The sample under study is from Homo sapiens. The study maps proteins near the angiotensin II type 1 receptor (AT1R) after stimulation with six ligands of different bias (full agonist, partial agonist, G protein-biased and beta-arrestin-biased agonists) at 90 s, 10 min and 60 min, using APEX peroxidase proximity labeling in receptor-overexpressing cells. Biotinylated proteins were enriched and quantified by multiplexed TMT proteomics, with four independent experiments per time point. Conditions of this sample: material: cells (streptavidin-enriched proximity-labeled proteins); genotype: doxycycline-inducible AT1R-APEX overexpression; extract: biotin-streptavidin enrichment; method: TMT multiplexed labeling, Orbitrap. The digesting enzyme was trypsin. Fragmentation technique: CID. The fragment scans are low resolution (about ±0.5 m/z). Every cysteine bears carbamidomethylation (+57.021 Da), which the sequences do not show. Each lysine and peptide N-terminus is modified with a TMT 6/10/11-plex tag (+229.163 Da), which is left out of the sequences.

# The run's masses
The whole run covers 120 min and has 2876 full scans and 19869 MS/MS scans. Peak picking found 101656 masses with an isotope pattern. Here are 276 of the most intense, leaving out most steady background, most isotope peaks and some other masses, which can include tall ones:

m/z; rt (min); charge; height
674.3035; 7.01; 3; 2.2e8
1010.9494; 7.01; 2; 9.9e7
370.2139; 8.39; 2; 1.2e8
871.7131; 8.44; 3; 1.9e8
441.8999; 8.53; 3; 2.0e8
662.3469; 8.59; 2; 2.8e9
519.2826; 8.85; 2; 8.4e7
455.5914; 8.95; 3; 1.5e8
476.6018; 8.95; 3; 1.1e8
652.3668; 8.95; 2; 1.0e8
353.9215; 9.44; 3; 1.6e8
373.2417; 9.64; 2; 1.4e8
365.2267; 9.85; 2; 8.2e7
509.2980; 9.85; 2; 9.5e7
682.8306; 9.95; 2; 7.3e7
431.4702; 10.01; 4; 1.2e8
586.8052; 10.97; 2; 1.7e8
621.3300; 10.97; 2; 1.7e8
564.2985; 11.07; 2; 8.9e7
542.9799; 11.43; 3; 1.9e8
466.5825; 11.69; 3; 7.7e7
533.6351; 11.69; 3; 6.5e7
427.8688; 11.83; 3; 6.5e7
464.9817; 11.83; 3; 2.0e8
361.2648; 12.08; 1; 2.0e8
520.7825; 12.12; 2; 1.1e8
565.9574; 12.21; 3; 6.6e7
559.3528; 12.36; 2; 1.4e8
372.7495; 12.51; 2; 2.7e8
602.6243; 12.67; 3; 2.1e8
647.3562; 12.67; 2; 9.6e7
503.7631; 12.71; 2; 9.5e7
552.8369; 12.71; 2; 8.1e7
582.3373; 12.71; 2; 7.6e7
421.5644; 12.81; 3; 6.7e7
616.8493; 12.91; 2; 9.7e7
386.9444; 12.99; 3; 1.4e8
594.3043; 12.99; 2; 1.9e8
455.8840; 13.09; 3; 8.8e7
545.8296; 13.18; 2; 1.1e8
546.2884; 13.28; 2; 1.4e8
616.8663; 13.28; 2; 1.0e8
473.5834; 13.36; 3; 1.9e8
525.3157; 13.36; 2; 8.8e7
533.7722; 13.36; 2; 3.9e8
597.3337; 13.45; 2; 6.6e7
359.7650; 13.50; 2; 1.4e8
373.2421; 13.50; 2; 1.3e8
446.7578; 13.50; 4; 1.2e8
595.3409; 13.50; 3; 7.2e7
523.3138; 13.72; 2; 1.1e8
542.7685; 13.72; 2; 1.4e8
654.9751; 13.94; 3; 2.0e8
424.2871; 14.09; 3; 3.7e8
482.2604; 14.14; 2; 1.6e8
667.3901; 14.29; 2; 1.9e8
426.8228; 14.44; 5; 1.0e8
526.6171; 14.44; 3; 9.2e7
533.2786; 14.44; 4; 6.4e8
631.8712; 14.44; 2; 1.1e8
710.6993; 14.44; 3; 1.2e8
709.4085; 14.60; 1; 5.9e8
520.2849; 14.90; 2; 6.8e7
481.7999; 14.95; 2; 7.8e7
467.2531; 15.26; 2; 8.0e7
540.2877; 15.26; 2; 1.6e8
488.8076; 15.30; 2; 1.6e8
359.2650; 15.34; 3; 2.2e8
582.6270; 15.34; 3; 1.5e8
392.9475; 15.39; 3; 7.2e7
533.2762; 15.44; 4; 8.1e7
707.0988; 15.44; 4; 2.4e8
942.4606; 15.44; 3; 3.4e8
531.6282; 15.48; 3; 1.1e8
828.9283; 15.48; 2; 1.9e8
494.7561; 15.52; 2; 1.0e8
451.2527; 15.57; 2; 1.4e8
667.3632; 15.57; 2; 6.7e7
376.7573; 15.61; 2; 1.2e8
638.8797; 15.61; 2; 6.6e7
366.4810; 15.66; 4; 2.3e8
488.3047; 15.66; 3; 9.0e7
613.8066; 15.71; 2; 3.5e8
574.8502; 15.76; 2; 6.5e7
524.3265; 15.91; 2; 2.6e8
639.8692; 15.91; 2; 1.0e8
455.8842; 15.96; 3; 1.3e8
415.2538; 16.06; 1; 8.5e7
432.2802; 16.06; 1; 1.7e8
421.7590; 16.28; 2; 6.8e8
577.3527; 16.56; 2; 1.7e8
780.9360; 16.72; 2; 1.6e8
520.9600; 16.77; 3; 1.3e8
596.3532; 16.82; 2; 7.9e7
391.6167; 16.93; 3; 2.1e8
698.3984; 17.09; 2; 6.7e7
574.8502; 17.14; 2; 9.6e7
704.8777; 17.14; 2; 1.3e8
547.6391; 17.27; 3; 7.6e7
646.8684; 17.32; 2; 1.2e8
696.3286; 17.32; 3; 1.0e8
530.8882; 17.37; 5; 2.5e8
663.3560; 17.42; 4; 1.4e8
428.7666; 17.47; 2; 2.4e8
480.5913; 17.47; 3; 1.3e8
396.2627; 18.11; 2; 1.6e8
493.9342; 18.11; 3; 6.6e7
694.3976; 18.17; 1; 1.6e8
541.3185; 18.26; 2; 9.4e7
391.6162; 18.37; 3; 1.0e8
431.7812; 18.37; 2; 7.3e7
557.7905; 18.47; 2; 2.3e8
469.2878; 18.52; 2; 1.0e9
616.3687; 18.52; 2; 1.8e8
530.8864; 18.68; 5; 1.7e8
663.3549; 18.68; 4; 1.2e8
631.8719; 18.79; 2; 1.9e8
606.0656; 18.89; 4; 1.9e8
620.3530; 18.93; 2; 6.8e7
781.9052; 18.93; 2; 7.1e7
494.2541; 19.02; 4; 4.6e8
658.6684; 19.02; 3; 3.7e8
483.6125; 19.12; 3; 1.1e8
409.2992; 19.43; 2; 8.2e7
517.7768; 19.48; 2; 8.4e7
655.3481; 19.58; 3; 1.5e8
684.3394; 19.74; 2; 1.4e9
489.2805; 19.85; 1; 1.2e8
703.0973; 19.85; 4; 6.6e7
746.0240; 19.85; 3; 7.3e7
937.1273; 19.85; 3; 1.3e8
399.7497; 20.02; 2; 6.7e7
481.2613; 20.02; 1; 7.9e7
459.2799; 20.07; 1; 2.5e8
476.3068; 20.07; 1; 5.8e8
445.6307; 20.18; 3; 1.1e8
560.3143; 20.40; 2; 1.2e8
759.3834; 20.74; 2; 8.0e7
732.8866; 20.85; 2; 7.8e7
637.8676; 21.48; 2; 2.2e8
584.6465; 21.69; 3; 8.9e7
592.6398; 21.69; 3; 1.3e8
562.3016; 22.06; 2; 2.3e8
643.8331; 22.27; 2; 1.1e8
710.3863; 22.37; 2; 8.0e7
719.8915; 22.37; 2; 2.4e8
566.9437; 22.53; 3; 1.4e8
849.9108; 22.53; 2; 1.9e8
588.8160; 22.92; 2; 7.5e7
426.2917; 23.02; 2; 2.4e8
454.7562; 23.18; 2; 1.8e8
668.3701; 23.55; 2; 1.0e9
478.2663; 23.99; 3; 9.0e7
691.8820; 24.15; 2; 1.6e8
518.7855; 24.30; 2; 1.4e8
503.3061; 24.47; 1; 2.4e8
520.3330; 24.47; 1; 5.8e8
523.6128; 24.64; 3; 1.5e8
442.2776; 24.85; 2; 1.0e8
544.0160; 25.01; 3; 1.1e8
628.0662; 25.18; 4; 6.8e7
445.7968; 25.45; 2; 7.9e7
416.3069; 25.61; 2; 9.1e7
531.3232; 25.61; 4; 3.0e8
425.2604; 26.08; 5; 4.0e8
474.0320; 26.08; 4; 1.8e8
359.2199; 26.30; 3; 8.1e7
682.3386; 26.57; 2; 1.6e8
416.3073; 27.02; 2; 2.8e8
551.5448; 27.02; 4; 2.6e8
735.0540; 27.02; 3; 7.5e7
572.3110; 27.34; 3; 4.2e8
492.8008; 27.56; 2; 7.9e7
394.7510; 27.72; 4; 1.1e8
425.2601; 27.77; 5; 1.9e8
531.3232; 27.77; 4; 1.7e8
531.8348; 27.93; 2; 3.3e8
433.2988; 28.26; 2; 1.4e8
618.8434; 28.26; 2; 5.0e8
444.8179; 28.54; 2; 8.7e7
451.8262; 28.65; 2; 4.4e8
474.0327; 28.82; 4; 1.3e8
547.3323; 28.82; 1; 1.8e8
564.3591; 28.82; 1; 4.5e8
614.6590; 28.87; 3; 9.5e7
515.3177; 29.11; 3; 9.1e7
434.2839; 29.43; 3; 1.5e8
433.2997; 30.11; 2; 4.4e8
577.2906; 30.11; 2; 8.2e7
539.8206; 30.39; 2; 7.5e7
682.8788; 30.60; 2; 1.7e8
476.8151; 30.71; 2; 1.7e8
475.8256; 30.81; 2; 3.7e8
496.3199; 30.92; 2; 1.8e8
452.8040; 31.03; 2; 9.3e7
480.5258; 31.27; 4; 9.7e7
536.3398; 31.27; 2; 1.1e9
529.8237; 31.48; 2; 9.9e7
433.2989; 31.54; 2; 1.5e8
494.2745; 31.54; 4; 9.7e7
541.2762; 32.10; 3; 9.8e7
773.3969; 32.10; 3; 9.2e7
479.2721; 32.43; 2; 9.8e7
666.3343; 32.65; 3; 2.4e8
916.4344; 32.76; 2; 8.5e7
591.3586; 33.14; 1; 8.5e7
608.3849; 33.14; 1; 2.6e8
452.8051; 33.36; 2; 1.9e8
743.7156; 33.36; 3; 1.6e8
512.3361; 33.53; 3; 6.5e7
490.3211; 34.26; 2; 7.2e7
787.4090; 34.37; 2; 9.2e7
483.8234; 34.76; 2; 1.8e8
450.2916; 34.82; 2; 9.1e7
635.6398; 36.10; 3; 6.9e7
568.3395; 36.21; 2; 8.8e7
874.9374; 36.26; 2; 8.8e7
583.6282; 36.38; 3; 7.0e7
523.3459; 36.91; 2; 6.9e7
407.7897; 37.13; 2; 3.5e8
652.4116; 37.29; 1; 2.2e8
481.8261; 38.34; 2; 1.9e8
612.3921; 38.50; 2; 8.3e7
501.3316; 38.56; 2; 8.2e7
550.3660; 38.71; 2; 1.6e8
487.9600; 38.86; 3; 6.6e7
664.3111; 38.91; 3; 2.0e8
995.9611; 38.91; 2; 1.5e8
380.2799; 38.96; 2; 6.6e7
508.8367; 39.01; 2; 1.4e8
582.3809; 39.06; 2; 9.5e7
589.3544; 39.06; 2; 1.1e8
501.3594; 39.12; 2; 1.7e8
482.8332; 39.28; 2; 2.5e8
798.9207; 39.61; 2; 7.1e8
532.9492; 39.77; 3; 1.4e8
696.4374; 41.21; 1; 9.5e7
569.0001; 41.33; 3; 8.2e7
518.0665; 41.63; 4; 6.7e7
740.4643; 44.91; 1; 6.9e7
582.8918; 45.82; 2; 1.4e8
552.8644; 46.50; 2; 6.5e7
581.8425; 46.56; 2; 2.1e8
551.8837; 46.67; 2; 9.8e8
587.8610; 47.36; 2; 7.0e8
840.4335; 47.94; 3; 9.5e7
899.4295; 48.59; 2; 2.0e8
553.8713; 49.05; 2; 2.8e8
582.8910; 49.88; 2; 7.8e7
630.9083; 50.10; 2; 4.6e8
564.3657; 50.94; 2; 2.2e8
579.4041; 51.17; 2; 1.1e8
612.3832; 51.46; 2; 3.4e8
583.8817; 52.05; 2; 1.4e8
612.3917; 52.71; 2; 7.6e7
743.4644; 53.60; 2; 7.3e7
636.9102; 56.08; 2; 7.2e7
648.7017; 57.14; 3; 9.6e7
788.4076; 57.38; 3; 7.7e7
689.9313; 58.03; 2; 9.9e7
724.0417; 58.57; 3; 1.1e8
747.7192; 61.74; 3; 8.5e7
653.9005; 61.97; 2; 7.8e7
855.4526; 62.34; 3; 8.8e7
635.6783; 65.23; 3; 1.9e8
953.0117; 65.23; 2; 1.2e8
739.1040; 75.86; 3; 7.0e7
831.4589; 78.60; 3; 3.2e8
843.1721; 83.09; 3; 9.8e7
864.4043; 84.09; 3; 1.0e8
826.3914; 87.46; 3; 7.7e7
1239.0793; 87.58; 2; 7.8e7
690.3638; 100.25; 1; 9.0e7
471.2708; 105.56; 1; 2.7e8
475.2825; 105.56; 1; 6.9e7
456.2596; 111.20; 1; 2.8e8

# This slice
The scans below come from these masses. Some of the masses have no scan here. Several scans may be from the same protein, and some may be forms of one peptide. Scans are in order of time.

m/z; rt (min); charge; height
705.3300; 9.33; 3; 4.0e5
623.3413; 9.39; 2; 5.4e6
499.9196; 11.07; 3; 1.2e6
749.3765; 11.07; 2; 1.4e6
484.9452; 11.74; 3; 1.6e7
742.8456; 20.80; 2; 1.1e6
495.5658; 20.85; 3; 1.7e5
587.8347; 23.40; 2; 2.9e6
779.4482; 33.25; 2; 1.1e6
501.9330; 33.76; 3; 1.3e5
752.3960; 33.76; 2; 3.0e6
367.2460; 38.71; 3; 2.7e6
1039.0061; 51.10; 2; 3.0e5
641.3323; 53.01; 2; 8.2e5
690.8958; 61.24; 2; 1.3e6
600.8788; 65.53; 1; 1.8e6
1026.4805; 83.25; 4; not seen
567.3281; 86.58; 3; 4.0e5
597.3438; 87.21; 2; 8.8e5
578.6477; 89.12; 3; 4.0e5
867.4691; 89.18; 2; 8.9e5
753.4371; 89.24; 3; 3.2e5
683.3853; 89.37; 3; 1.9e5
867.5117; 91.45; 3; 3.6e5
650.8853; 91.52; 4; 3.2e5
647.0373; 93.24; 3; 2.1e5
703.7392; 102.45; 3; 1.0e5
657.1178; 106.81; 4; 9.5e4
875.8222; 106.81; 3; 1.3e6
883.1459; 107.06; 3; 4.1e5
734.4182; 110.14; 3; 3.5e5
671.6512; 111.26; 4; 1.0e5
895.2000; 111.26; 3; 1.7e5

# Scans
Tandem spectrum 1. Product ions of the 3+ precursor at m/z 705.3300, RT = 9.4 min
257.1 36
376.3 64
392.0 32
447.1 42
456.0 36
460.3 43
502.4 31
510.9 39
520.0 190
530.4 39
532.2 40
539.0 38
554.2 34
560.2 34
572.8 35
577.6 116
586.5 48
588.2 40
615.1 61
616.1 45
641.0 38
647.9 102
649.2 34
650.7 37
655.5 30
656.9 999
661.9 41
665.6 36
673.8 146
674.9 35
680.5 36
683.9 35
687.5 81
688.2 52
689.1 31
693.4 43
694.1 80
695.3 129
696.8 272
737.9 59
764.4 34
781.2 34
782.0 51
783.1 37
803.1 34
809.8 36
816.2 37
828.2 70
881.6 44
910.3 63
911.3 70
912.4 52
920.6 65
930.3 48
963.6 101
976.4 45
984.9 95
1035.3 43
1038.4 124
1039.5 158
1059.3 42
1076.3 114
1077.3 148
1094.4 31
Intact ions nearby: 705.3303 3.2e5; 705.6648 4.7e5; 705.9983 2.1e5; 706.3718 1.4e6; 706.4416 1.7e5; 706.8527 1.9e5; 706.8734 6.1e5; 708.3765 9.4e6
Peak assignments:
b4	695.3
b7	1038.4
y9	1076.3
b15++	984.9
b6	910.3
y5	588.2
b3	532.2
y7	816.2
Top candidate: QSSYSQQPYNNQGQQQ [probable]
From: TATA-binding protein-associated factor 2N (TAF15, Q92804)

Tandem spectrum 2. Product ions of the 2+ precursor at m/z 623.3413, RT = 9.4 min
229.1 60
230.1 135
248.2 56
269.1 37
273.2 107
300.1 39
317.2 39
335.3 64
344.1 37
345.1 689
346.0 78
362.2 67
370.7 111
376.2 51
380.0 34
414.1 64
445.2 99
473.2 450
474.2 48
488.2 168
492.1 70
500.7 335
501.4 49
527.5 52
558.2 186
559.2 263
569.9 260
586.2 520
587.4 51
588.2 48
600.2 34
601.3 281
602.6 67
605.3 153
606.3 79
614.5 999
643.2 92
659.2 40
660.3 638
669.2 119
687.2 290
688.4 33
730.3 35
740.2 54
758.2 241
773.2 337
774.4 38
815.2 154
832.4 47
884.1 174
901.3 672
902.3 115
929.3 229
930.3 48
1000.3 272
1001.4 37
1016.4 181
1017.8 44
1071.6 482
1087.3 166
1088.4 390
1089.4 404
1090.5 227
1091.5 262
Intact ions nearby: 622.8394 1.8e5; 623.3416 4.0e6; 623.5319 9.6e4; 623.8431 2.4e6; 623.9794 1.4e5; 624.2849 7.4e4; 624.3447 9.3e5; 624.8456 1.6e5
Peak assignments:
precursor-H2O++	614.5
b1	345.1
y9	901.3
y7	660.3
b3	586.2
b9	1071.6
b2	473.2
y8	773.2
b4	687.2
b8	1000.3
y6	559.2
b5	758.2
b7	929.3
a3	558.2
y5	488.2
b6	815.2
b4-H2O	669.2
y9 13C	902.3
a2	445.2
y7-NH3	643.2
y4-NH3	414.1
y2-NH3	229.1
b5-H2O	740.2
b3 13C	587.4
b7 13C	930.3
b2 13C	474.2
a4	659.2
y3-NH3	300.1
y8 13C	774.4
b8 13C	1001.4
a5	730.3
b4 13C	688.4
Top candidate: DQITAGNAAR [secure]
From: Bifunctional phosphoribosylaminoimidazole carboxylase/phosphoribosylaminoimidazole succinocarboxamide synthetase (PAICS, P22234)

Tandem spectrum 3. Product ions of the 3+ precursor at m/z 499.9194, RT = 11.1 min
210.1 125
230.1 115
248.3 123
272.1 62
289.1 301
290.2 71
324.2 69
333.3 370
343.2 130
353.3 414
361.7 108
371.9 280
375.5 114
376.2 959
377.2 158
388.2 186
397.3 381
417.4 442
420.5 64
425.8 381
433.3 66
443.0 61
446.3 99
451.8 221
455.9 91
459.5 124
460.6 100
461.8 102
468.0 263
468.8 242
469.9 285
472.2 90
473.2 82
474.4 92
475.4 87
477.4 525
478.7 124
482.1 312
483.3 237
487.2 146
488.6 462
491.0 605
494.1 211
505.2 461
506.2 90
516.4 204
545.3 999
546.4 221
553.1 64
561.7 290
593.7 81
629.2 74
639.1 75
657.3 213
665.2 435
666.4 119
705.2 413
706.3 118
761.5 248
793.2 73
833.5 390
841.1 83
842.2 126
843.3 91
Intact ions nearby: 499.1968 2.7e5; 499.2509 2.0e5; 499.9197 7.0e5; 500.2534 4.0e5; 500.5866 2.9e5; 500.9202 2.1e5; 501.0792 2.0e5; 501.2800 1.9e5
Peak assignments:
b3	545.3
y1	376.2
y5++	477.4
y2	505.2
b5++	417.4
y3	665.2
b4++	353.3
b4	705.2
y4++	397.3
y3++	333.3
b7++	561.7
b3 13C	546.4
precursor-H2O+++	494.1
y1 13C	377.2
y2-H2O	487.2
y3 13C	666.4
b4 13C	706.3
b2	446.3
y2 13C	506.2
y4	793.2
Top candidate: DTVCQCEK [secure]
From: Tumor necrosis factor receptor superfamily member 10D (TNFRSF10D, Q9UBN6)

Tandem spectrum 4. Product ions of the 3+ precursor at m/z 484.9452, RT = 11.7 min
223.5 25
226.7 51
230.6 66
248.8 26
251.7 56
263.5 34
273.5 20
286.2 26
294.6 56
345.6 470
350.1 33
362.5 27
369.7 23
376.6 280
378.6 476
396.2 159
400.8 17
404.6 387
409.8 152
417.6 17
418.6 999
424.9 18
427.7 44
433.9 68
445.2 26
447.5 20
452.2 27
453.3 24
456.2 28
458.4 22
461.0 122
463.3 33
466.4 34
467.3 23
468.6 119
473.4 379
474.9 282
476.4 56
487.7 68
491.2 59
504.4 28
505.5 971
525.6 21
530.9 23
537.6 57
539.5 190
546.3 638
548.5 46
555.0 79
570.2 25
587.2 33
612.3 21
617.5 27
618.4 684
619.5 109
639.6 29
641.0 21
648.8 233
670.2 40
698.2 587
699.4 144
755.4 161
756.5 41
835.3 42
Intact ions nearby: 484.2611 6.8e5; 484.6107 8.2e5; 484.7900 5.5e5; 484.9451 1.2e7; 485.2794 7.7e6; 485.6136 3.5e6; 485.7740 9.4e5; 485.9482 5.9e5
Peak assignments:
b5++	418.6
y2	505.5
y3	618.4
y4++	378.6
b2	473.4
b6++	474.9
y1	376.6
b7++	539.5
y4	755.4
y3 13C	619.5
y7++	555.0
y4 13C	756.5
Top candidate: DQPQHLEK [secure]
From: Pleckstrin homology domain-containing family A member 7 (PLEKHA7, Q6IQ23)

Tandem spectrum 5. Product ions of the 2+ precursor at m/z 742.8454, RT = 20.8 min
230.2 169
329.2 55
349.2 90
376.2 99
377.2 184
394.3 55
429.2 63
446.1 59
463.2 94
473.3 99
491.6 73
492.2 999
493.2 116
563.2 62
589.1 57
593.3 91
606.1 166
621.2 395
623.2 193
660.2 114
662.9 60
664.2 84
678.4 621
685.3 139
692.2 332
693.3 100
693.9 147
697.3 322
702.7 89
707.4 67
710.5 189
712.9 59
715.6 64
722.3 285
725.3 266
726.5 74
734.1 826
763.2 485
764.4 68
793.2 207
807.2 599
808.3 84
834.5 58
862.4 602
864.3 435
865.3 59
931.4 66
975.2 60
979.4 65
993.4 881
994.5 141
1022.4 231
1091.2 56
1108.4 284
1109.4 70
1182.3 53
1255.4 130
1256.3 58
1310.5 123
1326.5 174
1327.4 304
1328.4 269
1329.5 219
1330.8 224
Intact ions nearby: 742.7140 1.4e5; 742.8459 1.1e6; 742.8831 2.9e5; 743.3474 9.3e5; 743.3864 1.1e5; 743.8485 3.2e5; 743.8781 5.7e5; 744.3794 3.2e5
Peak assignments:
b2	492.2
y8	993.4
precursor-H2O++	734.1
b6	862.4
b5	763.2
y7	864.3
b3	621.2
b4	692.2
y5	722.3
y9	1108.4
b7	1022.4
y6	793.2
y4	623.2
b1	377.2
y4-NH3	606.1
y8 13C	994.5
b9	1310.5
b2 13C	493.2
b4 13C	693.3
y3	463.2
a3	593.3
a1	349.2
a4	664.2
y9 13C	1109.4
b5 13C	764.4
y8-H2O	975.2
y7 13C	865.3
y3-NH3	446.1
a6	834.5
b8	1182.3
Top candidate: FDEAAVCCQR [secure]
From: G-protein-signaling modulator 1 (GPSM1, Q86YR5)

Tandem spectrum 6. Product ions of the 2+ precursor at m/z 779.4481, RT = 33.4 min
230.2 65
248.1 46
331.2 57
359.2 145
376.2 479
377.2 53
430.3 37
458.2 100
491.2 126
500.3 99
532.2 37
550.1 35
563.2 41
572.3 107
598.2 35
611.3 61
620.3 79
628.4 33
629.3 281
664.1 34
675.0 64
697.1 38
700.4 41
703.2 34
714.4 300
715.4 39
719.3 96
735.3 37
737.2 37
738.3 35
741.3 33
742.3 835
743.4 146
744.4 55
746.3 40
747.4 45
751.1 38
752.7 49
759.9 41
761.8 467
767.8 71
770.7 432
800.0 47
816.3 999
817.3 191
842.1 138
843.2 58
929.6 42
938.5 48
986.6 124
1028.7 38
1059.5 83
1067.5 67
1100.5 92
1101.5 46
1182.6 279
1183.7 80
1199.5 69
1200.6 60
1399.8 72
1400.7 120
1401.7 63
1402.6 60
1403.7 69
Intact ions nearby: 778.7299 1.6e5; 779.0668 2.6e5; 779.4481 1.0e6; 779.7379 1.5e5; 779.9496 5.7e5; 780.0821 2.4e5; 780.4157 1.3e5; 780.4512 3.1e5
Peak assignments:
y5	816.3
b5	742.3
y1	376.2
precursor-H2O++	770.7
a5	714.4
b4	629.3
b9	1182.6
y5 13C	817.3
b5 13C	743.4
b1	359.2
y2	491.2
y7	986.6
b3	572.3
b2	458.2
y4	719.3
y8	1100.5
b9 13C	1183.7
y3	620.3
b8	1067.5
b4-H2O	611.3
a1	331.2
y1 13C	377.2
b7	938.5
y8 13C	1101.5
y6	929.6
a2	430.3
Top candidate: EVNGIPVEDK [secure]
From: MAGUK p55 subfamily member 7 (MPP7, Q5T2T1)

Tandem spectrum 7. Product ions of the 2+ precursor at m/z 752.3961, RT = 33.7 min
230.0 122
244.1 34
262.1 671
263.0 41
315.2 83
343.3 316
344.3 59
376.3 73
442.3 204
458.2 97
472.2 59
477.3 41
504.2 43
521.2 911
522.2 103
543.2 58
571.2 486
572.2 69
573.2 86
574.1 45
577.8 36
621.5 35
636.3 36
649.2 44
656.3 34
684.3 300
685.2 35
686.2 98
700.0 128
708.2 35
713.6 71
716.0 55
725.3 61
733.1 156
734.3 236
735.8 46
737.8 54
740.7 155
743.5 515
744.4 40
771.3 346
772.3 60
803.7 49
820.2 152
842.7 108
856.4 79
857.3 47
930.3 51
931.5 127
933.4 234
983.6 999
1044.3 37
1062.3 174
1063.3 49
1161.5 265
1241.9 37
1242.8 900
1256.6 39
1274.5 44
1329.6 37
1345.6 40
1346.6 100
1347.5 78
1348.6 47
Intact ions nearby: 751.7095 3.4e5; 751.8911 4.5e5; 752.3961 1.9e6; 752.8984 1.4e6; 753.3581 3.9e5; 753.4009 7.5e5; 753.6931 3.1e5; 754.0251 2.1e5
Peak assignments:
b7	983.6
y5	521.2
b10	1242.8
y2	262.1
precursor-H2O++	743.5
b3	571.2
b5	771.3
b1	343.3
b4	684.3
y11	1161.5
y9	933.4
b2	442.3
y10	1062.3
y7	733.1
y8	820.2
y5 13C	522.2
y9-H2O++	458.2
a1	315.2
b3 13C	572.2
b5 13C	772.3
a3	543.2
y10 13C	1063.3
y5-NH3	504.2
y10-H2O	1044.3
b11	1329.6
y6	636.3
b4 13C	685.2
y2-H2O	244.1
a4	656.3
Top candidate: LVELSPDGSDSR [secure]
From: Isoform 3 of Afadin (AFDN, P55196-3) (or a close relative)

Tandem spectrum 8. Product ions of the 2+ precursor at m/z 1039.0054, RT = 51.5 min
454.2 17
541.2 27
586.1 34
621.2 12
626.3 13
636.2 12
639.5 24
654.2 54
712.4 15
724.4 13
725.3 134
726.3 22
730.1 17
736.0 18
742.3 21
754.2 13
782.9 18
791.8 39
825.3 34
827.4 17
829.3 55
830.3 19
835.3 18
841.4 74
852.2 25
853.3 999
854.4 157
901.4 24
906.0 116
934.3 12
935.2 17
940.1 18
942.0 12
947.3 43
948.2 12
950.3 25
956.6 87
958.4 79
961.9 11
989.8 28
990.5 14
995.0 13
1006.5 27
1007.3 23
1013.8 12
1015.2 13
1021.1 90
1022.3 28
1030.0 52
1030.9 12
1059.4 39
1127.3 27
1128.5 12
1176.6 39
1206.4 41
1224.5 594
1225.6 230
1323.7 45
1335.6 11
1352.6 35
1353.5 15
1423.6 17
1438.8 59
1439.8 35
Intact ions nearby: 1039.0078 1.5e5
Peak assignments:
b6	853.3
y11	1224.5
y11 13C	1225.6
b6 13C	854.4
b5	725.3
b15++	906.0
b16++	956.6
b11	1438.8
b4	654.2
precursor-H2O++	1030.0
b10	1323.7
y11-H2O	1206.4
b9	1176.6
b11 13C	1439.8
y12	1352.6
a6	825.3
y10	1127.3
b3	541.2
b7	950.3
y6	639.5
y8	901.4
b5 13C	726.3
y12 13C	1353.5
Top candidate: SHSLAQPPEFDSGVETF [secure]
From: Tight junction protein 1 (TJP1, Q07157)

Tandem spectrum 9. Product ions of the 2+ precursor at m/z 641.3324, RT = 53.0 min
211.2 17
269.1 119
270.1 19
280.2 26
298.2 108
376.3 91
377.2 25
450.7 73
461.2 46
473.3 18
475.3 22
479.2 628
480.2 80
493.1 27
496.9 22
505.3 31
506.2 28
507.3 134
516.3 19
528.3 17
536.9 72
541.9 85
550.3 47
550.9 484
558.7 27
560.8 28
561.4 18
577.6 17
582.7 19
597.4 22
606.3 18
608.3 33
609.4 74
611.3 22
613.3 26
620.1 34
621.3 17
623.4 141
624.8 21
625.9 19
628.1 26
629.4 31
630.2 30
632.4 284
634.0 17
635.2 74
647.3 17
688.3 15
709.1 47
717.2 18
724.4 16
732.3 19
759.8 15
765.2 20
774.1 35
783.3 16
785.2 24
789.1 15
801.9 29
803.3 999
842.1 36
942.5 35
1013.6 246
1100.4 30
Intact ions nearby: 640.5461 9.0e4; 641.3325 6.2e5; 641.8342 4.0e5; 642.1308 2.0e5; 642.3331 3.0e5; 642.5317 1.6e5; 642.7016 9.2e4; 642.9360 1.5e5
Peak assignments:
b5	803.3
y4	479.2
precursor-H2O++	632.4
b7	1013.6
y2	269.1
y4 13C	480.2
b3	635.2
y5	550.3
y4-H2O	461.2
y6-H2O	629.4
b8	1100.4
b2	506.2
b1	377.2
Top candidate: FEEPAPLSY [secure]
From: Tight junction protein 1 (TJP1, Q07157)

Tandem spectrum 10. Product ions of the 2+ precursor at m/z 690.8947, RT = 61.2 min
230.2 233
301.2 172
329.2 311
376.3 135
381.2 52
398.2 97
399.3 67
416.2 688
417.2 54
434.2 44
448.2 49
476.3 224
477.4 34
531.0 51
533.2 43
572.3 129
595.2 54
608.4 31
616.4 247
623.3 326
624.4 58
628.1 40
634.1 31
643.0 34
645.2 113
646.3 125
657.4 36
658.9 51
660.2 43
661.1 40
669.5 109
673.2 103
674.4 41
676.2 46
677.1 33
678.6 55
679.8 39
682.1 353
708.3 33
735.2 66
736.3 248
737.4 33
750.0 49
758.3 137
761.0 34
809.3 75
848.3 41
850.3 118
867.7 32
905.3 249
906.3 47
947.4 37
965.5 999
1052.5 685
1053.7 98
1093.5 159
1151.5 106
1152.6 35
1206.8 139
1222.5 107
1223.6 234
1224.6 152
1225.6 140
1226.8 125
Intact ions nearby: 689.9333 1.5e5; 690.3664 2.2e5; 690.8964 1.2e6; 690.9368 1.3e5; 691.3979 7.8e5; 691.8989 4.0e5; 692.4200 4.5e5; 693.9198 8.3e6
Peak assignments:
b6	965.5
y3	416.2
y8	1052.5
precursor-H2O++	682.1
b3	623.3
b1	329.2
y7	905.3
b4	736.3
b2	476.3
a1	301.2
b7	1093.5
y6	758.3
b5	850.3
y5	645.2
y3-H2O	398.2
b3 13C	624.4
y3 13C	417.2
a3	595.2
a2	448.2
y7 13C	906.3
b6-H2O	947.4
b2 13C	477.4
b4 13C	737.4
Top candidate: VFFINDQLR [secure]
From: Pleckstrin homology domain-containing family A member 7 (PLEKHA7, Q6IQ23)

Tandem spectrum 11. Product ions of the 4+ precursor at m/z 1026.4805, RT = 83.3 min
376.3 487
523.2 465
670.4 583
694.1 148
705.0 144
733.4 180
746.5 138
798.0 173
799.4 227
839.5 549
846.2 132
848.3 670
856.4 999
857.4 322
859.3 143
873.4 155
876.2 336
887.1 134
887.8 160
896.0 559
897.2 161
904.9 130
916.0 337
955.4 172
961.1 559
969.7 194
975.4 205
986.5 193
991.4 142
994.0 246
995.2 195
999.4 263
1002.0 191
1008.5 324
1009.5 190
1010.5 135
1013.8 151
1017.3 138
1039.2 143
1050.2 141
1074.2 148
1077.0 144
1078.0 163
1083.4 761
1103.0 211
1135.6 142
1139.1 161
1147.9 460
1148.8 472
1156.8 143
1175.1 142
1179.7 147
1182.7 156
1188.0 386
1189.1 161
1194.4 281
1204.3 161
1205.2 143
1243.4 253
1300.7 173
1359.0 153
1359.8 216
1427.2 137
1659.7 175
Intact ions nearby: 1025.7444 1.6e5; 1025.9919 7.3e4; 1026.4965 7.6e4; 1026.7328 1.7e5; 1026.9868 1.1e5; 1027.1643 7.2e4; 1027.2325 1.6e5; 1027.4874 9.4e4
Peak assignments:
y5	856.4
b6	848.3
y3	670.4
y16++	961.1
y1	376.3
y2	523.2
y19++	1147.9
y14++	876.2
y5 13C	857.4
y4	799.4
b23-H2O++	1300.7
y6	955.4
y19-H2O++	1139.1
b24++	1359.0
b15++	904.9
Top candidate: TDADSESDNSDNNTIFVQGLGEGVSTDQVGEFFK, carrying a sodium ion in place of a proton (+21.982 Da) at an undetermined site [uncertain]
From: TATA-binding protein-associated factor 2N (TAF15, Q92804), if the peptide is right

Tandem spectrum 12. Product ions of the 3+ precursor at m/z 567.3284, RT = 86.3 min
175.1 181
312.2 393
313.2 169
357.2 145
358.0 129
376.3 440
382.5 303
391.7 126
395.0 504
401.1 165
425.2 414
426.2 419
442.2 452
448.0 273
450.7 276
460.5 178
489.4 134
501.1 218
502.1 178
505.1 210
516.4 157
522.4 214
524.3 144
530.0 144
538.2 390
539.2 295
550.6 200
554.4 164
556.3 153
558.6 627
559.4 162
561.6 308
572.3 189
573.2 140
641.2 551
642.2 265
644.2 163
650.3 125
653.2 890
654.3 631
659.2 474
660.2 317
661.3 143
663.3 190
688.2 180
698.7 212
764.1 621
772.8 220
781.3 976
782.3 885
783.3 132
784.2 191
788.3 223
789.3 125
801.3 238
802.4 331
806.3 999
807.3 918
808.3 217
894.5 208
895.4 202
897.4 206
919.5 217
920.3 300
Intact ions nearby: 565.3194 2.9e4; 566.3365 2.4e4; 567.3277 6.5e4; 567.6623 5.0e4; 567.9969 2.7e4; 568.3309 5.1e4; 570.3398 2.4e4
Peak assignments:
b6	806.3
y6	781.3
y5	653.2
b5	659.2
y3	425.2
y2	312.2
y4	538.2
precursor-H2O+++	561.6
y7++	448.0
b3	501.1
b7	919.5
y7	894.5
b4	572.3
y1	175.1
b7++	460.5
b8++	524.3
Top candidate: ISAASFLQDLIHR [secure]
From: Metal cation symporter ZIP14 (SLC39A14, Q15043)

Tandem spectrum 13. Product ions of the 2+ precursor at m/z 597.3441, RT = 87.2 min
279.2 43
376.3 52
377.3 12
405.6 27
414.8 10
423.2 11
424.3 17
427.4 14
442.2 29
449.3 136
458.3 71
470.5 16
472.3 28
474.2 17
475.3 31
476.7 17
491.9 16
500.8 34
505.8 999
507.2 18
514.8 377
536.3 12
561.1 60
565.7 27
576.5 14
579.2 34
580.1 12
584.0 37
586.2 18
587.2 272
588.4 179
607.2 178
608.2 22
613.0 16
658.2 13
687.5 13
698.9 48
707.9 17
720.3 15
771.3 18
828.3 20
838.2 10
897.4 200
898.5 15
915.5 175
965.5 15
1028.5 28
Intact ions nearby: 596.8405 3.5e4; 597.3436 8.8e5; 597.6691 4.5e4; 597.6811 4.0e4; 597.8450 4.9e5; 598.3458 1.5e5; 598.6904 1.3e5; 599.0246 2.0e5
Peak assignments:
b3	587.2
b7-H2O	897.4
y6	607.2
b7	915.5
y2	279.2
b8	1028.5
y6 13C	608.2
b7-H2O 13C	898.5
Top candidate: MLLPSGSLF [secure]
From: Roundabout homolog 1 (ROBO1, Q9Y6N7) (or a close relative)

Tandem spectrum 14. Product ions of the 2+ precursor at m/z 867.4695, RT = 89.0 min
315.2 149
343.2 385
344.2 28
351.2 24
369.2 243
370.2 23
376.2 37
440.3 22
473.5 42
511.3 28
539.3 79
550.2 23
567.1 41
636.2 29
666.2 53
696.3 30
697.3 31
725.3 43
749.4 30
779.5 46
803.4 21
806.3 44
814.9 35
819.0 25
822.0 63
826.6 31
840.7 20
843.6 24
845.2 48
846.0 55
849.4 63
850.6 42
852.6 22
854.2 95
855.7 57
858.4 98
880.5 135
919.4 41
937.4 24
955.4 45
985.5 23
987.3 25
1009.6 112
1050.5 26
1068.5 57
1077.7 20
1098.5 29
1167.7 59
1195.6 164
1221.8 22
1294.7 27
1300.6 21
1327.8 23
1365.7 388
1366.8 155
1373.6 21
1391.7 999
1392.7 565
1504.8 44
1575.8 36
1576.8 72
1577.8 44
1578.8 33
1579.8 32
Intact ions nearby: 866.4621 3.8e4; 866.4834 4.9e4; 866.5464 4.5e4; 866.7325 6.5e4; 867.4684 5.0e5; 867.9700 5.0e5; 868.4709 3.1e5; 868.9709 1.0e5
Peak assignments:
y11	1391.7
y11 13C	1392.7
b1	343.2
y9	1195.6
a1	315.2
y7	880.5
y8	1009.6
precursor-H2O++	858.4
b5	854.2
b3	539.3
b8	1167.7
b7	1068.5
y5	666.2
y6	779.5
b6	955.4
b4	725.3
y4	567.1
a4	697.3
y11++	696.3
a3	511.3
y10	1294.7
b7-H2O	1050.5
b6-H2O	937.4
y4-NH3	550.2
b9	1327.8
b2	440.3
y11-H2O	1373.6
Top candidate: LPVWETIVCTMR [secure]
From: AH receptor-interacting protein (AIP, O00170)

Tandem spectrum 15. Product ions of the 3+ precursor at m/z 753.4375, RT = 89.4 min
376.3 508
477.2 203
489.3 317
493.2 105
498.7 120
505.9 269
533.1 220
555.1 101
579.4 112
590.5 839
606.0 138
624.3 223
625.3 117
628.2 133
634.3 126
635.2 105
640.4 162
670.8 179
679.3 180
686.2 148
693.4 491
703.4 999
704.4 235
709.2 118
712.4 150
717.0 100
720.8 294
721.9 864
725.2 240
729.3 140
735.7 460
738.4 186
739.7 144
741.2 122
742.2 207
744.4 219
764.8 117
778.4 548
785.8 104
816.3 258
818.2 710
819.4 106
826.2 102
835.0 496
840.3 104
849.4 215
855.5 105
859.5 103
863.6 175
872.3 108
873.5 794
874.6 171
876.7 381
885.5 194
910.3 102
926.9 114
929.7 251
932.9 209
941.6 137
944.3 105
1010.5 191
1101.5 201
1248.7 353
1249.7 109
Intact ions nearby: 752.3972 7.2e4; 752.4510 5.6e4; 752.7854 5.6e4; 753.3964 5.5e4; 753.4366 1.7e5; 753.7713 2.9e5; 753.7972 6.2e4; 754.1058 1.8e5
Peak assignments:
y4	703.4
b11++	721.9
y3	590.5
y6	873.5
b6	818.2
b12++	778.4
y1	376.3
b13++	835.0
b10++	693.4
b14-H2O++	876.7
b9	1248.7
y2	489.3
y10++	720.8
y7++	505.9
y5	816.3
y4 13C	704.4
b3	533.1
b8	1101.5
b14++	885.5
y7	1010.5
y13++	863.6
y6 13C	874.6
b5-H2O	729.3
b4	634.3
y8++	579.4
b9 13C	1249.7
b6 13C	819.4
Top candidate: TSDTIAPWFHGILTLK [secure]
From: SH2 domain-containing protein 4A (SH2D4A, Q9H788)

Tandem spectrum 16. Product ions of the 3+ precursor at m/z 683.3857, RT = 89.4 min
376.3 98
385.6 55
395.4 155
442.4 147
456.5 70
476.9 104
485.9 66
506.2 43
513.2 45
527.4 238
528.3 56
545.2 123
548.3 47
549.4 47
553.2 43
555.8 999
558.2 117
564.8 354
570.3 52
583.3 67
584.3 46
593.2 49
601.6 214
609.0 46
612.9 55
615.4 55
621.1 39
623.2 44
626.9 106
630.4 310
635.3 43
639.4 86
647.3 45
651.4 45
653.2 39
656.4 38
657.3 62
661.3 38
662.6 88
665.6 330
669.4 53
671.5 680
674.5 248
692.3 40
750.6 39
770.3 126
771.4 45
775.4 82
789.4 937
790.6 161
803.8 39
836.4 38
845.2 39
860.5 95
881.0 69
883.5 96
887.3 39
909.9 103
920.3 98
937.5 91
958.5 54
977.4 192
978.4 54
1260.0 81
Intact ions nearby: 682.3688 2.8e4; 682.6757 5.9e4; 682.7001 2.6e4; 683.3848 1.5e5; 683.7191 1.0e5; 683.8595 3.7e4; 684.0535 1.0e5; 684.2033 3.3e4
Peak assignments:
b9-H2O++	555.8
y7	789.4
b9++	564.8
b10++	630.4
b8-H2O++	527.4
y9	977.4
y7++	395.4
b6++	442.4
b5	770.3
y8	920.3
b6	883.5
b16++	937.5
b15++	881.0
y11++	583.3
b4	657.3
y9 13C	978.4
y4	548.3
y5	635.3
y6	692.3
Top candidate: ANELLLSTGMPGSFLIR [secure]
From: SH2 domain-containing protein 4A (SH2D4A, Q9H788)

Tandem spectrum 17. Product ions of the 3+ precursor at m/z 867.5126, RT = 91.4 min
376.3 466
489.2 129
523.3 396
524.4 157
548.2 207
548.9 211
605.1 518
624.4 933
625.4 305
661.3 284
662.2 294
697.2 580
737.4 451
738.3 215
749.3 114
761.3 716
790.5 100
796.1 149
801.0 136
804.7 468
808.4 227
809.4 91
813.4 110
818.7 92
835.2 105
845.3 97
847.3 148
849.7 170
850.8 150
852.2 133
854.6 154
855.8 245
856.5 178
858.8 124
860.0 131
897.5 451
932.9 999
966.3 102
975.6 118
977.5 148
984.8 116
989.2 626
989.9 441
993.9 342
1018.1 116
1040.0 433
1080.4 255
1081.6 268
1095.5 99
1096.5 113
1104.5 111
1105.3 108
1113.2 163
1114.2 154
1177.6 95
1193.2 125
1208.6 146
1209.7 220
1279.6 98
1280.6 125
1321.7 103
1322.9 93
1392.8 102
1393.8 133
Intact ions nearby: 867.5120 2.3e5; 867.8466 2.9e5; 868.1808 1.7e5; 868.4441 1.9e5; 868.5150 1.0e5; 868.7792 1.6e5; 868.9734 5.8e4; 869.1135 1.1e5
Peak assignments:
b15++	932.9
y3	624.4
b11++	761.3
b16++	989.2
y11++ or b10++	697.2
y9++ or b8++	605.1
b12++	804.7
y1	376.3
b14++	897.5
y4	737.4
b17++	1040.0
y2	523.3
y3 13C	625.4
b9++	661.3
y8	1080.4
y5	808.4
y4 13C	738.3
b7++	548.2
b18++	1113.2
y2 13C	524.4
b5	854.6
y9 or b8	1208.6
y7-H2O	975.6
b9	1321.7
y11 or b10	1392.8
y5-H2O	790.5
b7	1095.5
y10	1279.6
y5 13C	809.4
Top candidate: RPEEIIQILAQSQGAITFK [secure]
From: MAGUK p55 subfamily member 7 (MPP7, Q5T2T1)

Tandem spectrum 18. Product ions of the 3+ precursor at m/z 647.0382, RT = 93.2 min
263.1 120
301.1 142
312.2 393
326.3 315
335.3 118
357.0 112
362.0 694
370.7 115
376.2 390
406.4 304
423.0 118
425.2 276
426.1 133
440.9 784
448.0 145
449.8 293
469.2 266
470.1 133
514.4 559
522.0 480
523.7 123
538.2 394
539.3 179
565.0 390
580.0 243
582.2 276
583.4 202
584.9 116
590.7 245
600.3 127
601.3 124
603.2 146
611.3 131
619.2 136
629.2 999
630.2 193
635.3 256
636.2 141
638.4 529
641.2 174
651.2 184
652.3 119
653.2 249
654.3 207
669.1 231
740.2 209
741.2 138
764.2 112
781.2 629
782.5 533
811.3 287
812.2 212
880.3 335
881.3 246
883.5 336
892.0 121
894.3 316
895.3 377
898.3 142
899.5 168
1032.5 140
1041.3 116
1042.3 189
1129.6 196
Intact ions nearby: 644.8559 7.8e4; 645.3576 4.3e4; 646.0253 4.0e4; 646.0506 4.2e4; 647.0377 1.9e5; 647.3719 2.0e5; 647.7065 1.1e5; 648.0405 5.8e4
Against scan 12, the neutral mass is about 239.13 Da heavier. Recurring here: that scan's y2, y3, y4, y5, y6 and y7. Moved by the same mass: scan 12's b3 to 740.2 (b6 here), b5 to 898.3 (b8 here).
Peak assignments:
y6	781.2
b9-H2O++ or y14+++	514.4
y4	538.2
y2	312.2
y9++	565.0
b15++	883.5
y7	894.3
b8++	449.8
y3	425.2
b4	582.2
b3	469.2
y5	653.2
b6	740.2
b5-H2O	651.2
y4 13C	539.3
b1	301.1
b8	898.3
y10++	600.3
y8	1041.3
y6-NH3	764.2
Top candidate: APAISAASFLQDLIHR [secure]
From: Metal cation symporter ZIP14 (SLC39A14, Q15043)

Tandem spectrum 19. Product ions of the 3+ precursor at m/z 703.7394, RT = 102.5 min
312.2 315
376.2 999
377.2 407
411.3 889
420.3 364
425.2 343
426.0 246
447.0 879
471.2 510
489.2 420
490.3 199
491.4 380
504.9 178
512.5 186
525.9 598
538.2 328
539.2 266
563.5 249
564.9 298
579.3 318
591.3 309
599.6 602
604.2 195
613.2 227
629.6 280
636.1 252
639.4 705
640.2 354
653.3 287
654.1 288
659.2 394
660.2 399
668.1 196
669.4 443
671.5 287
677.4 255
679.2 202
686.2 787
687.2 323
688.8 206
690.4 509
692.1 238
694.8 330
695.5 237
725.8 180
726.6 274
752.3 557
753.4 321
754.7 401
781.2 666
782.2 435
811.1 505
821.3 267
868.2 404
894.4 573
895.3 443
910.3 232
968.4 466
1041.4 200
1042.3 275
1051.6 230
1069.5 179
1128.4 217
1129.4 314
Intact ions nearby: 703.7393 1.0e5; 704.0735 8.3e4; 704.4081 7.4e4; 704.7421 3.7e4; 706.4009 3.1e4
Compared with scan 18, the neutral mass is about 170.10 Da heavier. Shared peaks include scan 18's y2, y3, y4, y5, y6, y7, y8 and y9++. Shifted by that mass, divided by the ion's charge: scan 18's b1 to 471.2 (b3 here), b3 to 639.4 (b5 here), b4 to 752.3 (b6 here), b6 to 910.3 (b8 here), b15++ to 968.4 (b17++ here).
Peak assignments:
b5	639.4
y6	781.2
b10-H2O++	525.9
y7	894.4
b6	752.3
b3	471.2
b17++	968.4
y6 13C	782.2
b9++	491.4
b5 13C	640.2
y3	425.2
y4	538.2
b6 13C	753.4
y2	312.2
y9++	564.9
y5	653.3
y11++	636.1
b8	910.3
y9	1128.4
y12++	679.2
y8	1041.4
Top candidate: LGAPAISAASFLQDLIHR [secure]
From: Metal cation symporter ZIP14 (SLC39A14, Q15043)

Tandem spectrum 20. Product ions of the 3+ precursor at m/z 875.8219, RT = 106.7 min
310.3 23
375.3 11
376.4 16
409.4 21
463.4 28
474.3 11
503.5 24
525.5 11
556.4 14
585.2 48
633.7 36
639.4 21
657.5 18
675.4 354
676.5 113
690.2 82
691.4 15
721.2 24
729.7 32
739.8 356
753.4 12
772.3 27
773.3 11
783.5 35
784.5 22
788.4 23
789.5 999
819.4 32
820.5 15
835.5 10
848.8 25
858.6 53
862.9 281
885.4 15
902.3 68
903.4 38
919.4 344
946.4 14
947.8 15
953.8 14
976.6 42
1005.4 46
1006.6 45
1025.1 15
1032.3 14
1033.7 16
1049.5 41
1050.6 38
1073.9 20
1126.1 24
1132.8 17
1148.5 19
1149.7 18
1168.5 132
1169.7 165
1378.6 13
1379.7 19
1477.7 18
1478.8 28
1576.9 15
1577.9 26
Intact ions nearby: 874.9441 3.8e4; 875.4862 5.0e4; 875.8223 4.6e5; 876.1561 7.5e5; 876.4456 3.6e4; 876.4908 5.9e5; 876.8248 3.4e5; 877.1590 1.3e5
Peak assignments:
b10++	739.8
y4	675.4
b13++	919.4
b12++	862.9
b7	1168.5
y4 13C	676.5
b9++	690.2
y6	902.3
b6	1005.4
y7	1049.5
y6 13C	903.4
b5	819.4
y2	463.4
y5-NH3	772.3
b10	1477.7
b5 13C	820.5
b11	1576.9
b9	1378.6
y5-NH3 13C	773.3
Top candidate: LNYAQWYPIVVFLNPDSK [secure]
From: Tight junction protein 1 (TJP1, Q07157)

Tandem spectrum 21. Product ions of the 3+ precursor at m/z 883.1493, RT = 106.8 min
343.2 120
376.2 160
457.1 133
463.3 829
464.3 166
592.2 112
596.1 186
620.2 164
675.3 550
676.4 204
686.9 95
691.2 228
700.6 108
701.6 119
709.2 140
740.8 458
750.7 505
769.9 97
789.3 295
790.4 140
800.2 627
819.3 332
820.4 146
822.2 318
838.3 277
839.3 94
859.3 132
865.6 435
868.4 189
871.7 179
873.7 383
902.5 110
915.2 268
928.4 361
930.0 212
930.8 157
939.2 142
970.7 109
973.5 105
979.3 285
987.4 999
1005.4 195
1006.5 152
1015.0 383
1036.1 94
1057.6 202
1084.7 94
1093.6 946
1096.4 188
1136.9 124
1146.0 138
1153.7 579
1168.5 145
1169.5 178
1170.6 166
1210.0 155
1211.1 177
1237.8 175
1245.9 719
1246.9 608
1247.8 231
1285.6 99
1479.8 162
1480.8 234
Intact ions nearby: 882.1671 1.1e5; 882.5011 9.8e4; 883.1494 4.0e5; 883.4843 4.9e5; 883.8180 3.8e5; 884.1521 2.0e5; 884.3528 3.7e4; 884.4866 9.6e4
Peak assignments: none
Top candidate: no confident match

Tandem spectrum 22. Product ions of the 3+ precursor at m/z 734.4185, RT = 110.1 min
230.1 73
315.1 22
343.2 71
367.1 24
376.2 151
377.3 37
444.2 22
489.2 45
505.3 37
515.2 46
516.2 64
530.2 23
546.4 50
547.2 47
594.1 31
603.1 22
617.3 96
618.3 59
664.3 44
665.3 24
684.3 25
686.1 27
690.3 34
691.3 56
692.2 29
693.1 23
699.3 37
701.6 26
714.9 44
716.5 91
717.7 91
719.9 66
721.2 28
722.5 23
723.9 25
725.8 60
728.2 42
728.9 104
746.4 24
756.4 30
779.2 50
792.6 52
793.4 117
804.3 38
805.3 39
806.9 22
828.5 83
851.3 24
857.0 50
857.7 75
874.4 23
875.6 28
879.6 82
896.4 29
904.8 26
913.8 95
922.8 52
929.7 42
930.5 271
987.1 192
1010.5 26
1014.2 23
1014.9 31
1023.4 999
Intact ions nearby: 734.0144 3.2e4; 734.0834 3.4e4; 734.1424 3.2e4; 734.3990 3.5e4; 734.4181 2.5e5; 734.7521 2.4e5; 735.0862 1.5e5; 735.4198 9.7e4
Peak assignments:
y1	376.2
b11++	793.4
y4	617.3
b14++	913.8
b12++	828.5
y13++	879.6
b1	343.2
b4	691.3
y3	546.4
y2	489.2
y1 13C	377.3
y10++	699.3
y7++	505.3
y6	896.4
b4 13C	692.2
b2	444.2
Top candidate: ITSCIFQLLQEAGIK plus a sodium ion in place of a proton (+21.982 Da), site not determined [probable]
From: Bifunctional phosphoribosylaminoimidazole carboxylase/phosphoribosylaminoimidazole succinocarboxamide synthetase (PAICS, P22234)

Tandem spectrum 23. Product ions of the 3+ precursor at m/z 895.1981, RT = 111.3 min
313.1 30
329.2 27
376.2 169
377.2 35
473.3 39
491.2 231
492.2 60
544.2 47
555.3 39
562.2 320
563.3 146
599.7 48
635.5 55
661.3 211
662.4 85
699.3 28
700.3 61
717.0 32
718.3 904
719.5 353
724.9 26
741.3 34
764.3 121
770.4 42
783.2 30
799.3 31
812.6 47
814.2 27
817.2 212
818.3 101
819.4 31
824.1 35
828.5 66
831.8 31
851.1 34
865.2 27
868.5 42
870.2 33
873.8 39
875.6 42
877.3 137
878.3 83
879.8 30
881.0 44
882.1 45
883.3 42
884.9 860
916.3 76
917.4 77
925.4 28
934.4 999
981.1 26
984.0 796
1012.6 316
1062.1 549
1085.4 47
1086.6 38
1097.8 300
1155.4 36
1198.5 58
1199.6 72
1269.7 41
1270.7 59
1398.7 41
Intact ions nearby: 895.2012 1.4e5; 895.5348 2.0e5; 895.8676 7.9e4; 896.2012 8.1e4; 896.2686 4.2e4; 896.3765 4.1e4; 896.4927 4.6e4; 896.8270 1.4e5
Peak assignments:
b15++	934.4
y5	718.3
b14++	884.9
b16++	984.0
b18++	1062.1
y5 13C	719.5
y3	562.2
y2	491.2
y6	817.2
y4	661.3
y1	376.2
y3 13C	563.3
b12++	764.3
y6 13C	818.3
y4 13C	662.4
y5-H2O	700.3
y2 13C	492.2
b9	1198.5
b8	1085.4
b6	812.6
y3-H2O	544.2
b10	1269.7
b3	555.3
b8 13C	1086.6
y1 13C	377.2
b5	741.3
b1	329.2
Top candidate: VLLSVACILAQEQLVVGVADK [secure]
From: Bifunctional coenzyme A synthase (COASY, Q13057)

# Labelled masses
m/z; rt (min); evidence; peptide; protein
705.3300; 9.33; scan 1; QSSYSQQPYNNQGQQQ; TAF15
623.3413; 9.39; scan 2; DQITAGNAAR; PAICS
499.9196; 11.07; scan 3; DTVCQCEK; TNFRSF10D
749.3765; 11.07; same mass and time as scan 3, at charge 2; DTVCQCEK; TNFRSF10D
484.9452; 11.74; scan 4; DQPQHLEK; PLEKHA7
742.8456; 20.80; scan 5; FDEAAVCCQR; GPSM1
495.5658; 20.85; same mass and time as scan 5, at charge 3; FDEAAVCCQR; GPSM1
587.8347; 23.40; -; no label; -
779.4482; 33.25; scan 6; EVNGIPVEDK; MPP7
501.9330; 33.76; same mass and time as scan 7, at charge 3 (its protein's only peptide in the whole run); LVELSPDGSDSR; AFDN (or a close relative) (rests on one peptide)
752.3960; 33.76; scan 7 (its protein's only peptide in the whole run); LVELSPDGSDSR; AFDN (or a close relative) (rests on one peptide)
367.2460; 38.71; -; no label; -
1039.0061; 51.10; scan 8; SHSLAQPPEFDSGVETF; TJP1
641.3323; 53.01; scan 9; FEEPAPLSY; TJP1
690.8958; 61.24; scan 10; VFFINDQLR; PLEKHA7
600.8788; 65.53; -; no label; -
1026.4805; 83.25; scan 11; TDADSESDNSDNNTIFVQGLGEGVSTDQVGEFFK with a sodium ion in place of a proton (+21.982 Da) (unlocalised) (only a guess); TAF15, if the peptide is right
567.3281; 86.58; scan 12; ISAASFLQDLIHR; SLC39A14
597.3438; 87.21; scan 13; MLLPSGSLF; ROBO1 (or a close relative)
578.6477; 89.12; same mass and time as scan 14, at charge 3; LPVWETIVCTMR; AIP
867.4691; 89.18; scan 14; LPVWETIVCTMR; AIP
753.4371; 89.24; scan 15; TSDTIAPWFHGILTLK; SH2D4A
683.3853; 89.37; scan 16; ANELLLSTGMPGSFLIR; SH2D4A
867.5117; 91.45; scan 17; RPEEIIQILAQSQGAITFK; MPP7
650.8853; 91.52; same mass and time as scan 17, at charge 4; RPEEIIQILAQSQGAITFK; MPP7
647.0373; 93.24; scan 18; APAISAASFLQDLIHR; SLC39A14
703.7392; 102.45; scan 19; LGAPAISAASFLQDLIHR; SLC39A14
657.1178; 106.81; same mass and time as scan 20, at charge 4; LNYAQWYPIVVFLNPDSK; TJP1
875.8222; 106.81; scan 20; LNYAQWYPIVVFLNPDSK; TJP1
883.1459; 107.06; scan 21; no label; -
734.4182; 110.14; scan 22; ITSCIFQLLQEAGIK, carrying a sodium ion in place of a proton (+21.982 Da) at an undetermined site; PAICS
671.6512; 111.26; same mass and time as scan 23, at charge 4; VLLSVACILAQEQLVVGVADK; COASY
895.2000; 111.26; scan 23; VLLSVACILAQEQLVVGVADK; COASY

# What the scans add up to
- Scans 2 and 22: 2 peptides of Bifunctional phosphoribosylaminoimidazole carboxylase/phosphoribosylaminoimidazole succinocarboxamide synthetase (PAICS, P22234). These scans cover residues 37-46 and 60-74 of its 425 residues.
- Scans 4 and 10: 2 peptides of Pleckstrin homology domain-containing family A member 7 (PLEKHA7, Q6IQ23). These scans cover residues 25-33 and 738-745 of its 1121 residues.
- Scans 6 and 17: 2 peptides of MAGUK p55 subfamily member 7 (MPP7, Q5T2T1). These scans cover residues 187-215 of its 576 residues.
- Scans 8, 9 and 20: 3 peptides of Tight junction protein 1 (TJP1, Q07157). These scans cover residues 716-733, 1132-1140 and 1577-1593 of its 1748 residues.
- Scans 12, 18 and 19: 3 peptides of Metal cation symporter ZIP14 (SLC39A14, Q15043). These scans cover residues 33-50 of its 492 residues.
- Scans 15 and 16: 2 peptides of SH2 domain-containing protein 4A (SH2D4A, Q9H788). These scans cover residues 340-355 and 357-373 of its 454 residues.